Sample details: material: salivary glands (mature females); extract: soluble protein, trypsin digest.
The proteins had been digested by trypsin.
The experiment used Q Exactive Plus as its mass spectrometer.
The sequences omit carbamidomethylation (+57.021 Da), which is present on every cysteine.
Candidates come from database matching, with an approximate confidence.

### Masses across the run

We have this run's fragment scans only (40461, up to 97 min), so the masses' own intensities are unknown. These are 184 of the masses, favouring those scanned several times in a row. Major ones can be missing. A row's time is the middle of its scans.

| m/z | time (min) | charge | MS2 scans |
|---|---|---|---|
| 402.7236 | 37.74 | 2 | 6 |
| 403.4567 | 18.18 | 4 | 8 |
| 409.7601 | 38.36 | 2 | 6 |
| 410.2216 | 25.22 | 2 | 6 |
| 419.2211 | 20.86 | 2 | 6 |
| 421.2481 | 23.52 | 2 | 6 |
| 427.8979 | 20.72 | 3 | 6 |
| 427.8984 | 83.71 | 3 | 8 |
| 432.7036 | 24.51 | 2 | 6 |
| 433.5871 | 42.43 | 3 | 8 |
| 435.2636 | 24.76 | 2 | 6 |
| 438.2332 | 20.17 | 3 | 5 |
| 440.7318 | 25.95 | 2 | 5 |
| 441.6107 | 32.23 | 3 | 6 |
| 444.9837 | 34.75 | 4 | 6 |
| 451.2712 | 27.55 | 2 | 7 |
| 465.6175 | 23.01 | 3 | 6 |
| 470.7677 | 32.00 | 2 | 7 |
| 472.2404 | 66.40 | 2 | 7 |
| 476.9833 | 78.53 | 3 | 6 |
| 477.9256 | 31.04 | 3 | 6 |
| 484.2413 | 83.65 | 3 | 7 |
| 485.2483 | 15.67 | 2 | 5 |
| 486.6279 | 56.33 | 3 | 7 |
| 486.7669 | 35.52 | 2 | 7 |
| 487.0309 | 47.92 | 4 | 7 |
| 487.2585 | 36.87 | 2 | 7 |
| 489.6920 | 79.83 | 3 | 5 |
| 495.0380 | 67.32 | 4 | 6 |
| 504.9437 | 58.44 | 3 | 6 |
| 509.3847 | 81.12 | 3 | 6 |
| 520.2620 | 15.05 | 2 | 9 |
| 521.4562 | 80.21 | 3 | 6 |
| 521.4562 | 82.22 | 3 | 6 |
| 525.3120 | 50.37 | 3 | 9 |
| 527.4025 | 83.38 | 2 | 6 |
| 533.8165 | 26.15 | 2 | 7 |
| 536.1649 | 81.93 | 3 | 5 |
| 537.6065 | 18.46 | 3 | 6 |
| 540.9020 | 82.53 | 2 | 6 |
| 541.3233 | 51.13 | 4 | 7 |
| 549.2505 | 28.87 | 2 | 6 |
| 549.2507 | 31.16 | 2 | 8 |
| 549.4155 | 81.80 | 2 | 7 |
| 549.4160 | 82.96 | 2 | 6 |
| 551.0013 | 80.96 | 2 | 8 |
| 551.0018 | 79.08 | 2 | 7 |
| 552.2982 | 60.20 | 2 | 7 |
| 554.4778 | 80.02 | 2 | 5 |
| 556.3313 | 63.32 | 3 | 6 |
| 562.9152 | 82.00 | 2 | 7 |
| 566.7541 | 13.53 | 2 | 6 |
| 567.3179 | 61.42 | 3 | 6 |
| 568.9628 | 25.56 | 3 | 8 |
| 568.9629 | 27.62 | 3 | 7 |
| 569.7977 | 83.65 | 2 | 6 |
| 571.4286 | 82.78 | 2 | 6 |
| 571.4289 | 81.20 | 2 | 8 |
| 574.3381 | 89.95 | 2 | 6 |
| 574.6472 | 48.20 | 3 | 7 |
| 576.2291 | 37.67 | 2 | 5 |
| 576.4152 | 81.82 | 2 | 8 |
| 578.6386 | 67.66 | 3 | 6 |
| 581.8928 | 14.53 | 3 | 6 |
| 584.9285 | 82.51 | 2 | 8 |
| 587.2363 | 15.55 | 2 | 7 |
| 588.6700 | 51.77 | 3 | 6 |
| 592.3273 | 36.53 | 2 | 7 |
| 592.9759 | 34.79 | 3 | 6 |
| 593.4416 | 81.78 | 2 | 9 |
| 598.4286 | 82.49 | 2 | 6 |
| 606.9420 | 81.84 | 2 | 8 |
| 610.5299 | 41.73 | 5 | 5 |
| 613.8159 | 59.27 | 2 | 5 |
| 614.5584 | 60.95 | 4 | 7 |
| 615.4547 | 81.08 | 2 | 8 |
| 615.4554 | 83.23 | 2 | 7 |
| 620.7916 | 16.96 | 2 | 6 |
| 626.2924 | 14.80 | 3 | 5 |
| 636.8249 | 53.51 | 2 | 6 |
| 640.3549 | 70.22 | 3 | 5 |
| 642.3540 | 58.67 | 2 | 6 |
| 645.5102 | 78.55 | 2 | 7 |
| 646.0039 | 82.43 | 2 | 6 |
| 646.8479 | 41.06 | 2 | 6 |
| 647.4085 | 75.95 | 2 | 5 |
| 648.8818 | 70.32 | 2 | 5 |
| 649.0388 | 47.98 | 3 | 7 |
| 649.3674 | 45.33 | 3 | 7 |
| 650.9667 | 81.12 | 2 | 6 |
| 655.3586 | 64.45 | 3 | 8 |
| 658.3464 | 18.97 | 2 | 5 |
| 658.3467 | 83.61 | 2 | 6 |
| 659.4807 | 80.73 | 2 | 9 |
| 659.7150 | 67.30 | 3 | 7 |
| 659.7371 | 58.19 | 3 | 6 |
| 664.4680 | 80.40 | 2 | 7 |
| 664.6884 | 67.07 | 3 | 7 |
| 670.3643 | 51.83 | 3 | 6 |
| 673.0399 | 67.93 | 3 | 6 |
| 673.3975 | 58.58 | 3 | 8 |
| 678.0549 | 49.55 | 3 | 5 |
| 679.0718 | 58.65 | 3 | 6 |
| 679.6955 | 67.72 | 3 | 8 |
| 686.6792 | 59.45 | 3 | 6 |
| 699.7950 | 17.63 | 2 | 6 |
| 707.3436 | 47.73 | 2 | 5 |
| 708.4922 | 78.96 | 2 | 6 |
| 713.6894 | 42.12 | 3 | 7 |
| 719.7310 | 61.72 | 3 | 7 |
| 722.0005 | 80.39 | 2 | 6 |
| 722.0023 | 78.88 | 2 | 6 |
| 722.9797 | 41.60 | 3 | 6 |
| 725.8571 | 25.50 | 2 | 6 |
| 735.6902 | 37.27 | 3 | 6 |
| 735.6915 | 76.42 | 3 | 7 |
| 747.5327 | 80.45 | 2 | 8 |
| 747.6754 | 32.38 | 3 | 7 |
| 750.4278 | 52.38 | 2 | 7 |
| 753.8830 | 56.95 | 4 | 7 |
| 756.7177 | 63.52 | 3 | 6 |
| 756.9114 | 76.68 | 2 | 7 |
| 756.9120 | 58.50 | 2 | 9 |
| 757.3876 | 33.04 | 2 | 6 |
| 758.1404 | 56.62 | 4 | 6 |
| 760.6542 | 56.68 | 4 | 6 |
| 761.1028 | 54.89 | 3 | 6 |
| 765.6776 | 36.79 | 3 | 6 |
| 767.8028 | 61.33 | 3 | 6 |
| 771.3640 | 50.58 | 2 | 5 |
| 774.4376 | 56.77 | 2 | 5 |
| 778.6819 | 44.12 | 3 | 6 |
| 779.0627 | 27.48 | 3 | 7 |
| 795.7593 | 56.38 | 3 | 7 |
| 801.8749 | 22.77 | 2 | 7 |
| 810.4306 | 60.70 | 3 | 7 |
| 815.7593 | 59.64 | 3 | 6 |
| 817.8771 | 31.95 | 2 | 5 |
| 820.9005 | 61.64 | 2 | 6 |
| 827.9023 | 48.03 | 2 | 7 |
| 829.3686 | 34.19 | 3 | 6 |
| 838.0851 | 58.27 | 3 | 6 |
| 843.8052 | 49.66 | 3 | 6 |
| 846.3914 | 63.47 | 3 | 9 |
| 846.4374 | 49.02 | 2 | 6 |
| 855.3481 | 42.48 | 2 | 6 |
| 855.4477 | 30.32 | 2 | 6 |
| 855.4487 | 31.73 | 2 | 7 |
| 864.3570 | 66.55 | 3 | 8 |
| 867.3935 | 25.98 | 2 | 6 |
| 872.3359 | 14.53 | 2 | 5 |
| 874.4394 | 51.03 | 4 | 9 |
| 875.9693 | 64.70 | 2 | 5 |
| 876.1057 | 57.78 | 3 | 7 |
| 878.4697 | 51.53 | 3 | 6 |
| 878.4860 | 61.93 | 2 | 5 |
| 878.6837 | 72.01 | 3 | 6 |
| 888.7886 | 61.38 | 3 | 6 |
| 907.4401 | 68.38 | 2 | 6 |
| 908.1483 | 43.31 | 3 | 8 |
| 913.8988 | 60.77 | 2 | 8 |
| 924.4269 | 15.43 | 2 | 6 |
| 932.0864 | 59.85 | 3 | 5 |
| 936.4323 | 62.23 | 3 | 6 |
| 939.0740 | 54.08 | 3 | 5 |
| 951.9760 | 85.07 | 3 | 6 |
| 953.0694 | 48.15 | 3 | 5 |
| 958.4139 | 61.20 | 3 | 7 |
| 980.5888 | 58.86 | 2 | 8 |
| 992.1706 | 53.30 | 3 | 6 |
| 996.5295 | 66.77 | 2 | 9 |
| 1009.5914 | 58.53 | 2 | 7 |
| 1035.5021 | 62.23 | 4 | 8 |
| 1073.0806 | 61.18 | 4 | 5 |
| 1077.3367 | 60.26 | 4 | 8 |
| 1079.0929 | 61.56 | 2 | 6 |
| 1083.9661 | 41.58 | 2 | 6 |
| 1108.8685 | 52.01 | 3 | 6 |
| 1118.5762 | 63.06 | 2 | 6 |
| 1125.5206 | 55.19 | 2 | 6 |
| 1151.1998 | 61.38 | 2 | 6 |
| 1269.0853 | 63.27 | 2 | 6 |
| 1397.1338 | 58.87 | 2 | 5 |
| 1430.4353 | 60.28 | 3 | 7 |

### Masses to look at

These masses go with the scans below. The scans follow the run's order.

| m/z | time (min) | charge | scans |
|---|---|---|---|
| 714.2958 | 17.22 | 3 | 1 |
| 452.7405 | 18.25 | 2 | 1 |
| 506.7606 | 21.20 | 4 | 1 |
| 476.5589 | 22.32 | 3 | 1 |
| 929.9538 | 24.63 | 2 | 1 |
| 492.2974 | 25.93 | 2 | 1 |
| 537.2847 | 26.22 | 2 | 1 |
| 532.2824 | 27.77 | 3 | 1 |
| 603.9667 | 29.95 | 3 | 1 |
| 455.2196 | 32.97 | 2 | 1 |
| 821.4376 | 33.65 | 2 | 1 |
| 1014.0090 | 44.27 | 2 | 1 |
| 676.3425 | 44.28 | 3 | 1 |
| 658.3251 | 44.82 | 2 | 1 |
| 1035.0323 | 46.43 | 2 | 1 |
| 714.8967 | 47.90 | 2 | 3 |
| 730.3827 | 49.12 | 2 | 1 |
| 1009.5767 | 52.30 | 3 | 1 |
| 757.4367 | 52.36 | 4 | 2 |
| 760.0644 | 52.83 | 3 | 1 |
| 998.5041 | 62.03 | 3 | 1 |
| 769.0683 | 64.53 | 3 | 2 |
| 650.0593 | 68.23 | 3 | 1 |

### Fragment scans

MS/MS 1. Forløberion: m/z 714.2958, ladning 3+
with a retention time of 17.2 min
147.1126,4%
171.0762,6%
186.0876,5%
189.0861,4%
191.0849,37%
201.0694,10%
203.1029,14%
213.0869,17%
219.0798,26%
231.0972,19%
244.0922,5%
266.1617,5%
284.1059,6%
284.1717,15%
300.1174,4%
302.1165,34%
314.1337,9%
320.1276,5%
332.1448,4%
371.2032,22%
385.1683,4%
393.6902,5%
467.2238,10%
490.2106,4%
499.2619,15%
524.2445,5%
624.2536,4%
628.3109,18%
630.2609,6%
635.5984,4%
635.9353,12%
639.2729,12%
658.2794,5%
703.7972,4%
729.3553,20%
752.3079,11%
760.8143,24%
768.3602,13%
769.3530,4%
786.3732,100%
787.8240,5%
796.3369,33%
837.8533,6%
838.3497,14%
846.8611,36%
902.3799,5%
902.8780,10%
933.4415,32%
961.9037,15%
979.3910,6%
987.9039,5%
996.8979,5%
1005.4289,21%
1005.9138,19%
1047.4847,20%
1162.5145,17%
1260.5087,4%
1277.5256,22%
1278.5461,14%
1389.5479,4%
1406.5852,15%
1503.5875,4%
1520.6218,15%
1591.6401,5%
Ion assignments: y1 +K (147.1126), y2 +H (284.1717), y3 +S (371.2032), y4 +Q (499.2619), y5 +E (628.3109), y6 +T (729.3553), y7 +G (786.3732), y7^2 (393.6902), y8 +F (933.4415), y8^2 (467.2238), y9 +N (1047.4847), y9^2 (524.2445), y10 +D (1162.5145), y11 +D (1277.5256), y11^2 (639.2729), y12 +E (1406.5852), y12^2 (703.7972), y13 +N (1520.6218), y13^2 (760.8143), y14^2 +A (796.3369), y15^2 +T (846.8611), y17^2 +TE (961.9037), y18^2 +S (1005.4289), b2 +MS (219.0798), b3 +T (320.1276), y2-H2O (266.1617), y7-H2O (768.3602), y7-NH3 (769.3530), y11-NH3 (1260.5087), y11-H2O^2 (630.2609), y12-NH3 (1389.5479), y13-NH3 (1503.5875), y13-NH3^2 (752.3079), y14-NH3^2 (787.8240), y15-H2O^2 (837.8533), y15-NH3^2 (838.3497), y16-H2O^2 (902.3799), y18-NH3^2 (996.8979), b2-H2O (201.0694), b3-H2O (302.1165), a2 (191.0849), internal ST-H2O (171.0762), internal AN (186.0876), internal ST (189.0861), internal TE-CO (203.1029), internal TE-H2O (213.0869), internal TE (231.0972), internal NE (244.0922), internal TET-H2O (314.1337), internal TET (332.1448), y16-H2O^2 isotope (902.8780)
Peptide matches:
1) MSTETANEDDNFGTEQSHK (99%)

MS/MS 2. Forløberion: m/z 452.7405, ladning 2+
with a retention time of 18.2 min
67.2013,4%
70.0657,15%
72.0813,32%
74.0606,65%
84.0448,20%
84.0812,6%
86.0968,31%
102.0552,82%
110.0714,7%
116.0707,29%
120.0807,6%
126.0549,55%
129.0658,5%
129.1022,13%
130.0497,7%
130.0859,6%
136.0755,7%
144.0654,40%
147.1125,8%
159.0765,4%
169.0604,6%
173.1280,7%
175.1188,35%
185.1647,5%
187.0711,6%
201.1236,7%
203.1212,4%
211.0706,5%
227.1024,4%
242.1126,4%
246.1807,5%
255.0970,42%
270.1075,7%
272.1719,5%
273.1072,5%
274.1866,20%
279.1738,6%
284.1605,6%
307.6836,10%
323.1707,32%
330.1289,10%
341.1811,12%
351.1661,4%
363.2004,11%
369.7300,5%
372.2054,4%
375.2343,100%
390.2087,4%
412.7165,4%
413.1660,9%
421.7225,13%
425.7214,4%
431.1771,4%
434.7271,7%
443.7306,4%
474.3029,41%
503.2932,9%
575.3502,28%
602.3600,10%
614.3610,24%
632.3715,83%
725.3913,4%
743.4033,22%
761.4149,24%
Ion assignments: y1 +R (175.1188), y2 +V (274.1866), y3 +T (375.2343), y4 +V (474.3029), y5 +T (575.3502), y6 +G (632.3715), y7 +E (761.4149), b1 +[Acetyl]-T (144.0654), b2 +E (273.1072), b3 +G (330.1289), b4 +T (431.1771), y5-H2O^2 (279.1738), y6-H2O (614.3610), y6-H2O^2 (307.6836), y7-H2O (743.4033), y7-H2O^2 (372.2054), b2-H2O (255.0970), b4-H2O (413.1660), a1 (116.0707), prec-H2O^2 (443.7306), internal GT (159.0765), internal EG-H2O (169.0604), internal TV-CO (173.1280), internal EG (187.0711), internal TV (201.1236), imm V (72.0813), imm T (74.0606), imm E-H2O (84.0448), imm E (102.0552)
Peptide matches:
1) [Acetyl]-TEGTVTVR (99%)

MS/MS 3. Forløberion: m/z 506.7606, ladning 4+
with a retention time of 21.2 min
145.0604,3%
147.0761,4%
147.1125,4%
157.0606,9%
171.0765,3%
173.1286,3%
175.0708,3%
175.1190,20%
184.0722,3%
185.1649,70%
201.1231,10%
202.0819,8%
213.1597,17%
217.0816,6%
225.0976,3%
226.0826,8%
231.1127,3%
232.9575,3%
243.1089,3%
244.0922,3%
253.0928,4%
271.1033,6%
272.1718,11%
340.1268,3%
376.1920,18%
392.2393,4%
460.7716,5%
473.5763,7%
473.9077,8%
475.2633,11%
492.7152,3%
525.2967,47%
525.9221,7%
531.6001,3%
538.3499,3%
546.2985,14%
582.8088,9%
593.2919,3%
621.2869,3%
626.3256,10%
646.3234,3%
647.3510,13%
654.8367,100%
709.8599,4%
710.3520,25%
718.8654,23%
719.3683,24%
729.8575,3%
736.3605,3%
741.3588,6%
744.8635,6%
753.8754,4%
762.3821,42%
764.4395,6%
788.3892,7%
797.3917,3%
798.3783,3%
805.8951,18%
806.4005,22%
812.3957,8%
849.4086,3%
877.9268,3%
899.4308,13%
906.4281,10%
Ion assignments: y1 +R (175.1190), y4 +IHL (538.3499), y6 +PE (764.4395), y7^2 +R (460.7716), y8^2 +E (525.2967), y9^2 +D (582.8088), y10^2 +S (626.3256), y11^2 +G (654.8367), y12^2 +Q (718.8654), y13^2 +S (762.3821), y14^2 +S (805.8951), y15^2 +S (849.4086), y16^2 +G (877.9268), y17^2 +G (906.4281), b2 +VI (213.1597), y11-NH3^2 (646.3234), y12-H2O^2 (709.8599), y12-NH3^2 (710.3520), y13-NH3^2 (753.8754), y14-NH3^2 (797.3917), a2 (185.1649), internal GS (145.0604), internal SS-CO (147.0761), internal SS-H2O (157.0606), internal SS (175.0708), internal GGS-H2O (184.0722), internal GGS (202.0819), y12^2 isotope (719.3683), y14^2 isotope (806.4005)
Peptide matches:
1) VIGGSSSQGSDERPEIHLR (99%)

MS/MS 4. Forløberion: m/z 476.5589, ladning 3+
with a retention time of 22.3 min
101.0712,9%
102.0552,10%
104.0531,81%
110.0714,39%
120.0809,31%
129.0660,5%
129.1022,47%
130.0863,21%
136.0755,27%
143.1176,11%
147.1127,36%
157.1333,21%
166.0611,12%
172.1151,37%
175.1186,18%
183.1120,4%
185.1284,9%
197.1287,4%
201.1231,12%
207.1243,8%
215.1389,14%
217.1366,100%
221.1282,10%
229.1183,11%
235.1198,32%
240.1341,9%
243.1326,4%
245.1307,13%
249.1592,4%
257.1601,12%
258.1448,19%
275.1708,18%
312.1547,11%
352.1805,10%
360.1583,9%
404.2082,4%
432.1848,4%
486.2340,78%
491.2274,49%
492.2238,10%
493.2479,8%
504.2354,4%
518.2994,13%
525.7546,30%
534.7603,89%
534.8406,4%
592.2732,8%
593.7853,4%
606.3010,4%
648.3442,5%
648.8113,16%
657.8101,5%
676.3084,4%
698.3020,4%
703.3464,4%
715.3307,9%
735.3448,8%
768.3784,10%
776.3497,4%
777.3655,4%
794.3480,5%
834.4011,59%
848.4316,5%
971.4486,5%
Ion assignments: y1 +K (147.1127), y2 +Q (275.1708), y7 (834.4011), y8^2 +H (486.2340), y9^2 +P (534.7603), y10^2 +D (592.2732), y11^2 +I (648.8113), b2 +MI (245.1307), b3 +D (360.1583), y1-H2O (129.1022), y1-NH3 (130.0863), y2-H2O (257.1601), y2-NH3 (258.1448), y9-H2O^2 (525.7546), a2 (217.1366), internal ID-CO (201.1231), internal PH-CO (207.1243), internal LE-CO (215.1389), internal ID (229.1183), internal PH (235.1198), internal LE (243.1326), imm Q (101.0712), imm E (102.0552), imm M (104.0531), imm H (110.0714)
Peptide matches:
1) MIDPHGEMLEQK (99%)

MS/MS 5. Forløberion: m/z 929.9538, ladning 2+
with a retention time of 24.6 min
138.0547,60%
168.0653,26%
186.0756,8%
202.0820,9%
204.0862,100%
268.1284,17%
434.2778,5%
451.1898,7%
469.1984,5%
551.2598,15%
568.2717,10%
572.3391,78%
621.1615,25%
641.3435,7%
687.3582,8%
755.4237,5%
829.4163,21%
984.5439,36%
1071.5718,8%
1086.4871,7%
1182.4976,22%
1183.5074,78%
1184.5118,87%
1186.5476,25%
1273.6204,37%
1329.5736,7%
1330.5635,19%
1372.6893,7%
Ion assignments: y6 (572.3391), y7 +D (687.3582), y10 +PVT (984.5439), y11 +S (1071.5718), y13 +SD (1273.6204), y14 +V (1372.6893), y17^2 +PST (829.4163), b2 +SN (202.0820), b5-H2O (469.1984), b6-H2O (568.2717)
Peptide matches:
1) SNPSTVSDSPVTDPGSAIK (90%)

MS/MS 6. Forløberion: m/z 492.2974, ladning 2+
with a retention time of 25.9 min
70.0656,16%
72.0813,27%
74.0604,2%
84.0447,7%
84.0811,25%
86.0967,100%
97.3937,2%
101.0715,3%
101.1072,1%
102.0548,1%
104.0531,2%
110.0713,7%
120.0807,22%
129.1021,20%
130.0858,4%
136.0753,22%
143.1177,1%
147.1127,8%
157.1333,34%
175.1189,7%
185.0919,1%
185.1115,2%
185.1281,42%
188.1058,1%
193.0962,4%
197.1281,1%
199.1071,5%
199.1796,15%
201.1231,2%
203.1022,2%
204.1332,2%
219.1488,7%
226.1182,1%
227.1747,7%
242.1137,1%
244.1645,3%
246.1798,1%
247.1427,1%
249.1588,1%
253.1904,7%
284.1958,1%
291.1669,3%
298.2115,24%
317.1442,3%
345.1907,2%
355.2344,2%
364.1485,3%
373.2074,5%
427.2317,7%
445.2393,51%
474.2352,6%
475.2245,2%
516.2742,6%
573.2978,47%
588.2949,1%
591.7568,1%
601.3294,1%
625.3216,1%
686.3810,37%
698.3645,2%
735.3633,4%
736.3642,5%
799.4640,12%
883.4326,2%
Ion assignments: y1 +K (147.1127), y2 +G (204.1332), y3 +S (291.1669), y5 +PG (445.2393), y6 +A (516.2742), y7 +G (573.2978), y8 +L (686.3810), y9 +I (799.4640), b2 +AL (185.1281), b3 +I (298.2115), y1-H2O (129.1021), y1-NH3 (130.0858), y5-H2O (427.2317), a2 (157.1333), internal LI-CO (199.1796), internal GAP (226.1182), internal LI (227.1747), internal PGS (242.1137), internal ILG (284.1958), internal ILGA (355.2344), imm P (70.0656), imm K-NH3 (84.0811), imm L/I (86.0967), imm K (101.1072)
Peptide matches:
1) ALILGAPGSGK (99%)

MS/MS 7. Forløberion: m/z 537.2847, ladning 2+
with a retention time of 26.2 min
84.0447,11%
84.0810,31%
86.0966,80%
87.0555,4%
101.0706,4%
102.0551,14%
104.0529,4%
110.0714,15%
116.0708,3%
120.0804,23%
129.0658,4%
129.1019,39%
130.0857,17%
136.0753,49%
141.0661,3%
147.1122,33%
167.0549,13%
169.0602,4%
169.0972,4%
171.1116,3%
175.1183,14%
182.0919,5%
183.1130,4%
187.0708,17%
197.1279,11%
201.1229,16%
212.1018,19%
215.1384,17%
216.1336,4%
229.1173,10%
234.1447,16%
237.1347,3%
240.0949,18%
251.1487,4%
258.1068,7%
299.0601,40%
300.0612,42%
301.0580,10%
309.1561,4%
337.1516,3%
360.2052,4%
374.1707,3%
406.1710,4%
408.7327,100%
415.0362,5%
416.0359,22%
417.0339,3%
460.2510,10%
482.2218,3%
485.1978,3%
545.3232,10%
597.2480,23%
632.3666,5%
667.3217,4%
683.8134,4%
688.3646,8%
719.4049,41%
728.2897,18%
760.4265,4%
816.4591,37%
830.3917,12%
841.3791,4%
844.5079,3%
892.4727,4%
Ion assignments: y1 +K (147.1122), y6 (719.4049), y6^2 (360.2052), y7 +P (816.4591), y7^2 (408.7327), b2 +EG (187.0708), b3 +A (258.1068), y1-H2O (129.1019), y1-NH3 (130.0857), b2-H2O (169.0602), b3-H2O (240.0949), b4-H2O (337.1516), a1 (102.0551), internal GA-CO (101.0706), internal GA (129.0658), internal AP (169.0972), internal LT-H2O (197.1279), internal PN (212.1018), internal LT (215.1384), internal PPN (309.1561), imm E-H2O (84.0447), imm K-NH3 (84.0810), imm L/I (86.0966), imm N (87.0555), imm F (120.0804)
Peptide matches:
1) EGAPPNLTFK (90%)

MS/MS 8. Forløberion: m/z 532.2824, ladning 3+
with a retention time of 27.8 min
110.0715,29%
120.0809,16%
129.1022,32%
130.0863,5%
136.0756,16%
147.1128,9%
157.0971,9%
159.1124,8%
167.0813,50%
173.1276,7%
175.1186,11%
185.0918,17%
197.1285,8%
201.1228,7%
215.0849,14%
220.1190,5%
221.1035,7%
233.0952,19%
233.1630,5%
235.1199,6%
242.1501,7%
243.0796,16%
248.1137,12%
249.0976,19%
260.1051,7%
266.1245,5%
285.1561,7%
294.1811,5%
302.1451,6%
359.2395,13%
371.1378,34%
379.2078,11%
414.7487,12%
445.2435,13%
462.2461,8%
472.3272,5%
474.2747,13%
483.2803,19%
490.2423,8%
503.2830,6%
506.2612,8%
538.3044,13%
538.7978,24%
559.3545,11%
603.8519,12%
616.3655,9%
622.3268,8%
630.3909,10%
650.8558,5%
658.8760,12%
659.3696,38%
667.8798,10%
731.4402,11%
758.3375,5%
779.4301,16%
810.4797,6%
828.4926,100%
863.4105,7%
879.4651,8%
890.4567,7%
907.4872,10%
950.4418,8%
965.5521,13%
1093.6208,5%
Ion assignments: y1 +R (175.1186), y3 +IA (359.2395), y4 +L (472.3272), y5 +S (559.3545), y6 +A (630.3909), y7 +T (731.4402), y8 +P (828.4926), y8^2 (414.7487), y9 +H (965.5521), y9^2 (483.2803), y10 +Q (1093.6208), y11^2 +I (603.8519), y12^2 +Q (667.8798), y8-H2O (810.4797), y9-H2O^2 (474.2747), y10-H2O^2 (538.3044), y10-NH3^2 (538.7978), y12-H2O^2 (658.8760), y12-NH3^2 (659.3696), b2-H2O (243.0796), b3-H2O (371.1378), a2 (233.0952), internal SL-CO (173.1276), internal SL (201.1228), internal HP (235.1199), internal QI (242.1501), internal MQ (260.1051), internal QH (266.1245), internal IQH (379.2078), imm H (110.0715)
Peptide matches:
1) EMQIQHPTASLIAR (99%)
Likely interfering peptide: GVQYLNEIK (2+), giving y1 (147.1128), b2 (157.0971), b3 (285.1561), y4 (503.2830), y5 (616.3655), y6 (779.4301), y7 (907.4872)

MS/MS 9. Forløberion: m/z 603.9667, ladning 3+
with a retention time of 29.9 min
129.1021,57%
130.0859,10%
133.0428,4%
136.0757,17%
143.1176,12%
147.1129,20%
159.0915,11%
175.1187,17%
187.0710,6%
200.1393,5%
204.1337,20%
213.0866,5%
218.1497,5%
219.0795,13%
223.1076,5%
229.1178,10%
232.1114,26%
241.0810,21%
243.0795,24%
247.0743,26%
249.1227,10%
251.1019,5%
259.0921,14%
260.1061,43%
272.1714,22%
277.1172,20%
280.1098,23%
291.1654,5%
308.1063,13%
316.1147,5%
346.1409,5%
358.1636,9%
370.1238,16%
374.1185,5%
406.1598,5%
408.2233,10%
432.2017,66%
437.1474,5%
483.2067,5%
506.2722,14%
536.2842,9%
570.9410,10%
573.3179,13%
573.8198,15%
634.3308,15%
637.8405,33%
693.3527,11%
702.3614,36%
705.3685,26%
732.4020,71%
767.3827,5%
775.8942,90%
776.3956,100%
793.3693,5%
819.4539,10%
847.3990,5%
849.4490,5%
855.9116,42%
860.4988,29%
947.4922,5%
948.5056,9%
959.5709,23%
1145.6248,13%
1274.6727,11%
Ion assignments: y1 +K (147.1129), y2 +G (204.1337), y4 +GF (408.2233), y5 +Q (536.2842), y7 +PV (732.4020), y8 +K (860.4988), y9 +V (959.5709), y11 +GE (1145.6248), y11^2 (573.3179), y12 +E (1274.6727), y12^2 (637.8405), y13^2 +E (702.3614), y14^2 +F (775.8942), y15^2 +C (855.9116), y15^3 (570.9410), b2 +VC (260.1061), y1-H2O (129.1021), y1-NH3 (130.0859), y13-H2O^2 (693.3527), y14-NH3^2 (767.3827), y15-NH3^2 (847.3990), a2 (232.1114), internal EG (187.0710), internal EV (229.1178), internal EE-H2O (241.0810), internal FE-CO (249.1227), internal EE (259.0921), internal FE (277.1172), internal CF-CO (280.1098), internal CF (308.1063), internal EEG (316.1147), internal FEE (406.1598), internal CFE (437.1474), imm C(cam) (133.0428), y11^2 isotope (573.8198), y14^2 isotope (776.3956)
Peptide matches:
1) VCFEEGEVKPVQGFGK (99%)

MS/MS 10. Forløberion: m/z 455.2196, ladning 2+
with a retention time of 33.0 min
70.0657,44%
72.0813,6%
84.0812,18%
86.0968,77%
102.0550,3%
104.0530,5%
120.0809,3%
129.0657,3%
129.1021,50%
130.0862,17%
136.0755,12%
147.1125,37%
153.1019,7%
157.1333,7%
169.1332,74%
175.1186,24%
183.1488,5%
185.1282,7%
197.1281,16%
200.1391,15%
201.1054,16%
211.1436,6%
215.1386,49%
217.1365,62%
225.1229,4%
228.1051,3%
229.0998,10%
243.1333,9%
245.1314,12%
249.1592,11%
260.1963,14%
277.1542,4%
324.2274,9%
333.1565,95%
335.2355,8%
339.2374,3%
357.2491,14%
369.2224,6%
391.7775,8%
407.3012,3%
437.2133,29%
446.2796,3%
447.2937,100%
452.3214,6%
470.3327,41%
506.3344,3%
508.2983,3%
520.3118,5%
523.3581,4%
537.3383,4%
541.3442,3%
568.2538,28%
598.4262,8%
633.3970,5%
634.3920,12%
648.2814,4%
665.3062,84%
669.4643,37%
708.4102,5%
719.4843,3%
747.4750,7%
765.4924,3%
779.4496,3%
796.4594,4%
Ion assignments: y1 +R (175.1186), y3 +FD (437.2133), y4 +M (568.2538), y5 +P (665.3062), y5^2 (333.1565), b2 +LM (245.1314), y5-NH3 (648.2814), a2 (217.1365), imm P (70.0657), imm L/I (86.0968), imm M (104.0530), imm F (120.0809)
Peptide matches:
1) LMPMFDR (80%)

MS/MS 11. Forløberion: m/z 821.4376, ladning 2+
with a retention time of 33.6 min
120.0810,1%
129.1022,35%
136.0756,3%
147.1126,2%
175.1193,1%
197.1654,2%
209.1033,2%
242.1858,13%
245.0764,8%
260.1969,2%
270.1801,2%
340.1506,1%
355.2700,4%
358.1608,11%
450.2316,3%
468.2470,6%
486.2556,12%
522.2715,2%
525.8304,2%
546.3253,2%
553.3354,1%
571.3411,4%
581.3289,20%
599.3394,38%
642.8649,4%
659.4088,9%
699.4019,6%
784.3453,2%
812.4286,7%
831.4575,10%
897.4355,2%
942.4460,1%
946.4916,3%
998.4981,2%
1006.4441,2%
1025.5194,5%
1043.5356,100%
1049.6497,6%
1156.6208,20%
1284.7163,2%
Ion assignments: nothing assigned
Peptide matches: unidentified

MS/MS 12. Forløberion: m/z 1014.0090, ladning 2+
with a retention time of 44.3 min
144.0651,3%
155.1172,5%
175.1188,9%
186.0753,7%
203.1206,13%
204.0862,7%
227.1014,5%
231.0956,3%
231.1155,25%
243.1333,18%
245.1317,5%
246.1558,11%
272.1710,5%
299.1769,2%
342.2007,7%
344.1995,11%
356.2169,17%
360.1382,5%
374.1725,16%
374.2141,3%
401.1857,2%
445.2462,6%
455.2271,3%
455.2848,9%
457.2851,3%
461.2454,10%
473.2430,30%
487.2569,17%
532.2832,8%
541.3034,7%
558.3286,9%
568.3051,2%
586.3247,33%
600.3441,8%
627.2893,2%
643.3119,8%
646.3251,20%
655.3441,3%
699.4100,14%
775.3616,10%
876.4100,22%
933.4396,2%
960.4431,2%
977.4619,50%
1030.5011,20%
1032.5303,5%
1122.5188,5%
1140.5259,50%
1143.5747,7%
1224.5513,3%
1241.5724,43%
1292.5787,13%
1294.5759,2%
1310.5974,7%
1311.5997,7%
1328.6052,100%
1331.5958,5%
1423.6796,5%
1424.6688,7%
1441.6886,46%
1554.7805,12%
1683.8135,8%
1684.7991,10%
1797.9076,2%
Ion assignments: y1 +R (175.1188), y2 +A (246.1558), y3 +Q (374.2141), y4 +S (461.2454), y5 +A (532.2832), y6 +N (646.3251), y7 +E (775.3616), y8 +T (876.4100), y9 +T (977.4619), y10 +Y (1140.5259), y11 +T (1241.5724), y12 +S (1328.6052), y13 +L (1441.6886), y14 +L (1554.7805), y15 +E (1683.8135), b2 +VM (231.1155), b3 +I (344.1995), b4 +E (473.2430), b5 +L (586.3247), b6 +L (699.4100), y9-NH3 (960.4431), y10-H2O (1122.5188), y11-NH3 (1224.5513), y12-H2O (1310.5974), y13-H2O (1423.6796), y13-NH3 (1424.6688), b4-H2O (455.2271), a2 (203.1206), a4 (445.2462), a5 (558.3286), internal TE (231.0956), internal IE (243.1333), internal MI (245.1317), internal IEL (356.2169), internal MIE (374.1725), internal MIEL (487.2569), y12-H2O isotope (1311.5997)
Peptide matches:
1) VMIELLSTYTTENASQAR (99%)

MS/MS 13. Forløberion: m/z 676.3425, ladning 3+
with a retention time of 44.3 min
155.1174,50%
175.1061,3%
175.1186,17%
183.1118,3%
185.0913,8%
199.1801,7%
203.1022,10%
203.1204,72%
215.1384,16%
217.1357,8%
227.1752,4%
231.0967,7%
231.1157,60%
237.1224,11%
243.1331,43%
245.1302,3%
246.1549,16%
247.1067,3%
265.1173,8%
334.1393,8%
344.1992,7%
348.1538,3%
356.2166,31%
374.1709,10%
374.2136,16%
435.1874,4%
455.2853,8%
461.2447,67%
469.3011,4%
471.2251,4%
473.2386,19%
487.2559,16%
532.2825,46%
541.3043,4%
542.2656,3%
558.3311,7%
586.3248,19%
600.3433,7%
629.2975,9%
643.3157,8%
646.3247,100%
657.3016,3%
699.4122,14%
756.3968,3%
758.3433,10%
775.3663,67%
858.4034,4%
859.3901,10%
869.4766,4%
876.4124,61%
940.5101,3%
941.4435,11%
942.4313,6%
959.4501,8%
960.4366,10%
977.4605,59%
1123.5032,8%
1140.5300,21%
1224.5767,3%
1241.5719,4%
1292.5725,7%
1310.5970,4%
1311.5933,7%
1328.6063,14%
The same neutral mass as scan 12, in a different charge state and at about the same time. Shared peaks include that scan's y5, y6, y7, y8, y9, y10, y11 and y12.
Ion assignments: y1 +R (175.1186), y2 +A (246.1549), y3 +Q (374.2136), y4 +S (461.2447), y5 +A (532.2825), y6 +N (646.3247), y7 +E (775.3663), y8 +T (876.4124), y9 +T (977.4605), y10 +Y (1140.5300), y11 +T (1241.5719), y12 +S (1328.6063), y17^3 (643.3157), b2 +VM (231.1157), b3 +I (344.1992), b4 +E (473.2386), b5 +L (586.3248), b6 +L (699.4122), y6-NH3 (629.2975), y7-NH3 (758.3433), y8-H2O (858.4034), y8-NH3 (859.3901), y9-H2O (959.4501), y9-NH3 (960.4366), y10-NH3 (1123.5032), y12-H2O (1310.5970), b8-H2O (869.4766), a2 (203.1204), a5 (558.3311), internal TT-CO (175.1061), internal TT-H2O (185.0913), internal LL-CO (199.1801), internal TT (203.1022), internal IE-CO (215.1384), internal MI-CO (217.1357), internal LL (227.1752), internal TE (231.0967), internal TY-CO (237.1224), internal IE (243.1331), internal MI (245.1302), internal TY-H2O (247.1067), internal TY (265.1173), internal IEL (356.2166), internal MIE (374.1709), internal IELL (469.3011), internal MIEL (487.2559)
Peptide matches:
1) VMIELLSTYTTENASQAR (99%)

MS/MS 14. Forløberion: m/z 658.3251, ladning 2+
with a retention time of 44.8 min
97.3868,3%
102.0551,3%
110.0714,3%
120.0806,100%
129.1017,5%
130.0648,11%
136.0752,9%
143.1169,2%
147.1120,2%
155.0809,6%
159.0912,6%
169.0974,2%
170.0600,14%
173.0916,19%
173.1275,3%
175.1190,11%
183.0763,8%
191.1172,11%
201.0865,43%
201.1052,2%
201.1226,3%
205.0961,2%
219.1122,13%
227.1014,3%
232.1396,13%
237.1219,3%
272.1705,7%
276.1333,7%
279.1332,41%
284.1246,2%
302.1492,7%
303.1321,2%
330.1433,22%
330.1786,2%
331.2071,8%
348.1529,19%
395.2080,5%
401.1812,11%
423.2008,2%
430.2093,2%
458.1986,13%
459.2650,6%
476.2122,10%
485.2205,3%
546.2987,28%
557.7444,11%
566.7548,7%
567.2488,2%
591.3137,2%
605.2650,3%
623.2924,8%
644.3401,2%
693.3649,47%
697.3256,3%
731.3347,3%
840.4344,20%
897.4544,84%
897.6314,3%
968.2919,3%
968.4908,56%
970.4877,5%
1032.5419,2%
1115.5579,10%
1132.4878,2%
Ion assignments: y1 +R (175.1190), y2 +G (232.1396), y3 +V (331.2071), y4 +Q (459.2650), y5 +S (546.2987), y6 +F (693.3649), y7 +F (840.4344), y8 +G (897.4544), y9 +A (968.4908), y10 +F (1115.5579), b2 +EA (201.0865), b3 +F (348.1529), b5 +AG (476.2122), b2-H2O (183.0763), b3-H2O (330.1433), b4-H2O (401.1812), b5-H2O (458.1986), b6-H2O (605.2650), a1 (102.0551), a2 (173.0916), internal AF-CO (191.1172), internal GF (205.0961), internal AF (219.1122), internal FAG (276.1333), internal FAGF (423.2008), imm F (120.0806)
Peptide matches:
1) EAFAGFFSQVGR (99%)

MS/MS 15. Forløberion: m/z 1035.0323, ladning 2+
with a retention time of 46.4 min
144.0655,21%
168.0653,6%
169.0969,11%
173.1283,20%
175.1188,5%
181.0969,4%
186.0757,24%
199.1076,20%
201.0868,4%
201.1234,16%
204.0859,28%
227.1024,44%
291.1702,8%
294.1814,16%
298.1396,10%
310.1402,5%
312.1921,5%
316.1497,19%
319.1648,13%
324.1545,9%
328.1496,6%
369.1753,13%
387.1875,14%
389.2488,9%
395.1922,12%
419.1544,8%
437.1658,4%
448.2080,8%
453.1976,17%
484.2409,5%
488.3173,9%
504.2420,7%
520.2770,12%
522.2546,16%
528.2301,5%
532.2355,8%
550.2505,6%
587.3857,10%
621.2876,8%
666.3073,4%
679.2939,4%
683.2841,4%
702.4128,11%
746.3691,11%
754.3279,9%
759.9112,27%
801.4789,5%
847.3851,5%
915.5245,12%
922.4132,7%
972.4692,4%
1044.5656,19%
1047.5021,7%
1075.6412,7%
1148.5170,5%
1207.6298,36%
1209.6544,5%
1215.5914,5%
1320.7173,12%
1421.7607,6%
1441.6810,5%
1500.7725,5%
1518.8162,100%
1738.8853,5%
Ion assignments: y1 +R (175.1188), y3 +TI (389.2488), y4 +V (488.3173), y5 +V (587.3857), y6 +D (702.4128), y7 +V (801.4789), y8 +N (915.5245), y9 +E (1044.5656), y10 +Y (1207.6298), y11 +L (1320.7173), y12 +T (1421.7607), y13 +P (1518.8162), y13^2 (759.9112), y15 +GY (1738.8853), b2 +SI (201.1234), b4 +EG (387.1875), b5 +Y (550.2505), b4-H2O (369.1753), b5-H2O (532.2355), a2 (173.1283), a5 (522.2546), internal PT-H2O (181.0969), internal PT (199.1076), internal PTL-H2O (294.1814), internal PTL (312.1921)
Peptide matches:
1) SIEGYPTLYENVDVVTIR via the M+1 peak (99%)

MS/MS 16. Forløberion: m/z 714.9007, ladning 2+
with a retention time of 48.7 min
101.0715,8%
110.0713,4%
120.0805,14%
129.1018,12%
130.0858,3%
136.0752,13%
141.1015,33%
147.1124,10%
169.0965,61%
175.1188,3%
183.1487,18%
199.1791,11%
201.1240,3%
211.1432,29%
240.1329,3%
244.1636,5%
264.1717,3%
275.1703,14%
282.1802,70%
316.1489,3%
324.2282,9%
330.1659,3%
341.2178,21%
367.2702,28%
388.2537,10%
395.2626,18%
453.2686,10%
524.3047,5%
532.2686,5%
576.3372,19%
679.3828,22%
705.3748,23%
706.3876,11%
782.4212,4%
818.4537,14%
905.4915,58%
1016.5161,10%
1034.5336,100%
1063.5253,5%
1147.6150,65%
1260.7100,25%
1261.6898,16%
Ion assignments: y1 +K (147.1124), y3 +GA (275.1703), y4 +L (388.2537), y6 +ST (576.3372), y7 +E (705.3748), y8 +I (818.4537), y9 +S (905.4915), y10 +E (1034.5336), y11 +I (1147.6150), y12 +L (1260.7100), y13^2 +P (679.3828), b2 +AP (169.0965), b3 +L (282.1802), b4 +I (395.2626), b5 +E (524.3047), y1-H2O (129.1018), y1-NH3 (130.0858), y2-NH3 (201.1240), y10-H2O (1016.5161), b3-H2O (264.1717), a2 (141.1015), a4 (367.2702), prec-NH3^2 (706.3876), internal PL-CO (183.1487), internal PL (211.1432), internal PLI (324.2282), internal IES (330.1659), internal PLIE (453.2686)
Peptide matches:
1) APLIESIESTLGAK (99%)

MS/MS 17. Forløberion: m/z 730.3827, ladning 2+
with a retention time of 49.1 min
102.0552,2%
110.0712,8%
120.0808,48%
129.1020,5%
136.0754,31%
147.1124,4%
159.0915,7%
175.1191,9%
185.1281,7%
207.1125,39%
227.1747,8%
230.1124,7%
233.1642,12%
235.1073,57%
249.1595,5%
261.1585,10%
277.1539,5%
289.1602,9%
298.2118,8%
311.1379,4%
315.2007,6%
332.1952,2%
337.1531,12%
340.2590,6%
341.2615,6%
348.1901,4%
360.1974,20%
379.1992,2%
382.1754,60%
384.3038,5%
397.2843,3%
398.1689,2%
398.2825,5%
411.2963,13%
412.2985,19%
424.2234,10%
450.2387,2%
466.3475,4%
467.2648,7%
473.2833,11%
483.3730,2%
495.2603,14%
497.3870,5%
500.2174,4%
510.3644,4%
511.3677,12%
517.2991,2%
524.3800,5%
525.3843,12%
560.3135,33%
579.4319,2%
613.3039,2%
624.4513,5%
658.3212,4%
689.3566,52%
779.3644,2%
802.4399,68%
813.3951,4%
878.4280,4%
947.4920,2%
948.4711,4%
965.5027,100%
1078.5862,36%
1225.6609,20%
Ion assignments: y1 +R (175.1191), y2 +N (289.1602), y8 (965.5027), y9 +L (1078.5862), y10 +F (1225.6609), b2 +AY (235.1073), b3 +F (382.1754), b4 +L (495.2603), y8-H2O (947.4920), y8-NH3 (948.4711), a2 (207.1125), a4 (467.2648), internal FL-CO (233.1642), internal FL (261.1585), internal YF (311.1379), internal YFL (424.2234), imm E (102.0552), imm F (120.0808), imm Y (136.0754)
Peptide matches:
1) AYFLFLESLSNR (70%)

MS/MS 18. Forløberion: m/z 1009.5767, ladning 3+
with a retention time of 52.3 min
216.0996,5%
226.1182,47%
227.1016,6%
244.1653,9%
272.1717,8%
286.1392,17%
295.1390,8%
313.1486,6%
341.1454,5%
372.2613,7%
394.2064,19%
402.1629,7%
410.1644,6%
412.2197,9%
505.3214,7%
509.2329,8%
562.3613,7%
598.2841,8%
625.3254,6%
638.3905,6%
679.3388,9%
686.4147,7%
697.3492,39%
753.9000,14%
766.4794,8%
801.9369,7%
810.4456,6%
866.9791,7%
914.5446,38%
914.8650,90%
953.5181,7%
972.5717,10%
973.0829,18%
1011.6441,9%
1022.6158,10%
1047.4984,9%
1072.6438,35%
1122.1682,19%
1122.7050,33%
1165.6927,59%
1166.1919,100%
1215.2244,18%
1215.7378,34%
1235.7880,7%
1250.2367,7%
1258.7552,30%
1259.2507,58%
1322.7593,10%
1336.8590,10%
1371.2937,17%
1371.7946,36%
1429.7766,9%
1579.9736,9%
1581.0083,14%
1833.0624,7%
Ion assignments: y2 +PK (244.1653), y3 +K (372.2613), y6 +SQV (686.4147), y9^2 +PLL (505.3214), y10 +I (1122.7050), y11 +I (1235.7880), y12 +T (1336.8590), y15 +SGV (1579.9736), y19^2 (972.5717), y21^2 +TV (1072.6438), y22^2 +V (1122.1682), y23^2 +S (1165.6927), y24^2 +V (1215.2244), y25^2 +S (1258.7552), y26^2 +Q (1322.7593), y27^2 +P (1371.2937), b3 +GLD (286.1392), b6 +PQS (598.2841), b7 +V (697.3492), y25-NH3^2 (1250.2367), b7-H2O (679.3388), internal PQS-H2O (295.1390), internal PQS (313.1486), internal DPQ (341.1454), internal PQSV (412.2197), y23^2 isotope (1166.1919), y25^2 isotope (1259.2507), y27^2 isotope (1371.7946)
Peptide matches:
1) GLDPQSVSVTVIGGHSGVTIIPLLSQVKPK (99%)

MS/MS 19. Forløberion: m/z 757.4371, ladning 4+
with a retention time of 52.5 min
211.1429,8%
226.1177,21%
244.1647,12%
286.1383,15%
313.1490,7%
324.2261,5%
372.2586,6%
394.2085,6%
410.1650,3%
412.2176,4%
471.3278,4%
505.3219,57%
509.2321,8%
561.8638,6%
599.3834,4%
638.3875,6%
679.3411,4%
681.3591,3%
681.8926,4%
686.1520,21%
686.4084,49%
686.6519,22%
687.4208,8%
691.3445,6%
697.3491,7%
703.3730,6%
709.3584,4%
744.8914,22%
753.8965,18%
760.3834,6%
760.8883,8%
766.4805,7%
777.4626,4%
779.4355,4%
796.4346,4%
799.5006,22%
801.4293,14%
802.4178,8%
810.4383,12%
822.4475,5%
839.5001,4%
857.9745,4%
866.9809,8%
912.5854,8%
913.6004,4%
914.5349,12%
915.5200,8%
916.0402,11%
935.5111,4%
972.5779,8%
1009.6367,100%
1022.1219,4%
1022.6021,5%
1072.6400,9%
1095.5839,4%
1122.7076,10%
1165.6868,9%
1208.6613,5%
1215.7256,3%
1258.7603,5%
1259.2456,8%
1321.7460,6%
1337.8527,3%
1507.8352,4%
The same neutral mass as scan 18, at another charge and at about the same time. Shared peaks include scan 18's b3, b7, y2, y3, y9^2, y19^2, y21^2 and y23^2.
Ion assignments: y2 +PK (244.1647), y3 +K (372.2586), y4 +V (471.3278), y5 +Q (599.3834), y7 +LS (799.5006), y8 +L (912.5854), y9 +P (1009.6367), y9^2 (505.3219), y10^2 +I (561.8638), y18^2 (916.0402), y19^2 +I (972.5779), y20^2 +V (1022.1219), y21^2 +T (1072.6400), y23^2 +SV (1165.6868), y23^3 (777.4626), y25^3 +SV (839.5001), y27^3 +PQ (914.5349), y27^4 (686.1520), b3 +GLD (286.1383), b7 (697.3491), b7-H2O (679.3411), internal IP (211.1429), internal PQ (226.1177), internal PQS (313.1490), internal IIP (324.2261), internal PQSV (412.2176), internal PLLSQV (638.3875), y27^4 isotope (686.4084)
Peptide matches:
1) GLDPQSVSVTVIGGHSGVTIIPLLSQVKPK (99%)

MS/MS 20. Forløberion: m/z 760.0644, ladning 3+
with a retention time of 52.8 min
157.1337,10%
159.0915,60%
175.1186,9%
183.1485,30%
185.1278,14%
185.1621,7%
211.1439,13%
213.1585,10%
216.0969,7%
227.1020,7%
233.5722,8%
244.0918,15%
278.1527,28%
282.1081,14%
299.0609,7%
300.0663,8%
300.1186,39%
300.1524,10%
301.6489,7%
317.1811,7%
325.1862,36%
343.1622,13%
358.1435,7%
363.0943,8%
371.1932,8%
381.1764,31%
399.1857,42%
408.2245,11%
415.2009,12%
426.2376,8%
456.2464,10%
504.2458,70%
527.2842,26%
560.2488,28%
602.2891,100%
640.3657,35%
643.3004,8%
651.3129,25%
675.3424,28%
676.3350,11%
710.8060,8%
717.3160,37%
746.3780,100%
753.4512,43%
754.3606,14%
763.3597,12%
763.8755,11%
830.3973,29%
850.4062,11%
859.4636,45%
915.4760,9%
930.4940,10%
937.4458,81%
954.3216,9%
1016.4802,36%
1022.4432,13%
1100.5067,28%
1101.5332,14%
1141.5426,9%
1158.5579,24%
Ion assignments: y2 +MK (278.1527), y4 +PE (504.2458), y5 +F (651.3129), y7 +AQ (850.4062), y8 +S (937.4458), y9 +Y (1100.5067), y13^2 (763.3597), b2 +LA (185.1278), b3 +D (300.1524), b5 +QV (527.2842), b6 +L (640.3657), b7 +L (753.4512), y13-H2O^2 (754.3606), a2 (157.1337), internal PLN (325.1862), internal DQV (343.1622), internal PEM (358.1435), internal DQVL (456.2464)
Peptide matches:
1) LADQVLLPLNTYSAQFPEMK (99%)

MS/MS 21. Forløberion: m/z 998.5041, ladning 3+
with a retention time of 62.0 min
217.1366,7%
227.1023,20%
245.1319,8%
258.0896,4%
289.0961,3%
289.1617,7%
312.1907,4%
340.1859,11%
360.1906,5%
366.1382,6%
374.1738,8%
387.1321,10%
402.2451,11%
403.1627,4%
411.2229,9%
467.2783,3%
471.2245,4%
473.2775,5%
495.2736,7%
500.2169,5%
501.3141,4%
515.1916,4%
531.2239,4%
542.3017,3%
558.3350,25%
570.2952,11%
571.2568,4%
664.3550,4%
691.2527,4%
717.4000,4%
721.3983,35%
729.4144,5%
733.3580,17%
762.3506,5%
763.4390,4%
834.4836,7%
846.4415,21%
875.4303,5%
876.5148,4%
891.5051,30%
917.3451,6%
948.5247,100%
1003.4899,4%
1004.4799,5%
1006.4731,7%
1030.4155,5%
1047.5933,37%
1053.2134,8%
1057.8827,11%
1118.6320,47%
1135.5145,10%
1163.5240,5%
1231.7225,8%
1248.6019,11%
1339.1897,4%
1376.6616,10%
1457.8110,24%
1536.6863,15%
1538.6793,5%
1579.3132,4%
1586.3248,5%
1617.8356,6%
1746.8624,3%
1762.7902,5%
Ion assignments: nothing assigned
Peptide matches: none found

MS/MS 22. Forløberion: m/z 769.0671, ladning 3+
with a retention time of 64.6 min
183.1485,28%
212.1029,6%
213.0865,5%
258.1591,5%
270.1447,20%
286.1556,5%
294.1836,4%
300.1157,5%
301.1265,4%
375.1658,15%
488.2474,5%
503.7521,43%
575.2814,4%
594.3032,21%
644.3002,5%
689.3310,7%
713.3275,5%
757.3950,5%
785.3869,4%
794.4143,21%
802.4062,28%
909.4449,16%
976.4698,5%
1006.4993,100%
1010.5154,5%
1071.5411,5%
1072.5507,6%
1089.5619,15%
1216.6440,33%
Ion assignments: y2 +FK (294.1836), y5 +GGW (594.3032), y7 +SI (794.4143), y8 +N[Deamidated] (909.4449), y9 +P (1006.4993), y9^2 (503.7521), y11 +PI (1216.6440), b9 (976.4698), b10 +L (1089.5619), b3-H2O (270.1447), b6-H2O (644.3002), b7-H2O (757.3950), b10-H2O (1071.5411), b10-NH3 (1072.5507), internal PN (212.1029), internal PN[Deamidated] (213.0865), internal PNY (375.1658), internal IPNY (488.2474), internal PNYLS (575.2814)
Peptide matches:
1) SSIPNYLSNLPIPN[Deamidated]SIGGWFK (90%)

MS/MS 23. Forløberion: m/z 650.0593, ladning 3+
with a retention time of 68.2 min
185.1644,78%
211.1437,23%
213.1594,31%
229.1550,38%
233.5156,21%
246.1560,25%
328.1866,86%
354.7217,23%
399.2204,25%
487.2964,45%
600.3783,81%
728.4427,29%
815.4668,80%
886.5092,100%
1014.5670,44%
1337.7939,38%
Ion assignments: y2 +AR (246.1560), y4 +LQ (487.2964), y5 +L (600.3783), y6 +Q (728.4427), y7 +S (815.4668), y8 +A (886.5092), y9 +Q (1014.5670), y12 +PII (1337.7939), b2 +VL (213.1594), b3 +D (328.1866), a2 (185.1644), internal PI (211.1437), internal DVLA (399.2204)
Peptide matches:
1) VLDVLAPIIQASQLLQAR (99%)

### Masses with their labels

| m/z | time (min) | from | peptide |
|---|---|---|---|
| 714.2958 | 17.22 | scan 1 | MSTETANEDDNFGTEQSHK |
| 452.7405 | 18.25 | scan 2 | [Acetyl]-TEGTVTVR |
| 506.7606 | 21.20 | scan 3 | VIGGSSSQGSDERPEIHLR |
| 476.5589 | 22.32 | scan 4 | MIDPHGEMLEQK |
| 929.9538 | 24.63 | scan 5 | SNPSTVSDSPVTDPGSAIK |
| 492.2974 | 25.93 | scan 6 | ALILGAPGSGK |
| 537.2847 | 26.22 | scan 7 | EGAPPNLTFK |
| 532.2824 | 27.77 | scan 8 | EMQIQHPTASLIAR |
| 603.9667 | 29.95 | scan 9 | VCFEEGEVKPVQGFGK |
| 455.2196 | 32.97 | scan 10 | LMPMFDR (uncertain) |
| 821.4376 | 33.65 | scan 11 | not assigned |
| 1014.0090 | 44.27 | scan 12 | VMIELLSTYTTENASQAR |
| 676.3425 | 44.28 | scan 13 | VMIELLSTYTTENASQAR |
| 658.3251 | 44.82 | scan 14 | EAFAGFFSQVGR |
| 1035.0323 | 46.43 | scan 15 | SIEGYPTLYENVDVVTIR via the M+1 peak |
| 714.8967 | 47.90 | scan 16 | APLIESIESTLGAK |
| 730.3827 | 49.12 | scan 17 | AYFLFLESLSNR (uncertain) |
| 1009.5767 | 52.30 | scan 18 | GLDPQSVSVTVIGGHSGVTIIPLLSQVKPK |
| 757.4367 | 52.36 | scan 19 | GLDPQSVSVTVIGGHSGVTIIPLLSQVKPK |
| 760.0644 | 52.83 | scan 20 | LADQVLLPLNTYSAQFPEMK |
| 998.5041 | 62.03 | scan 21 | not assigned |
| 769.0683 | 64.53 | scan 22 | SSIPNYLSNLPIPN[Deamidated]SIGGWFK |
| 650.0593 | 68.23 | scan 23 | VLDVLAPIIQASQLLQAR |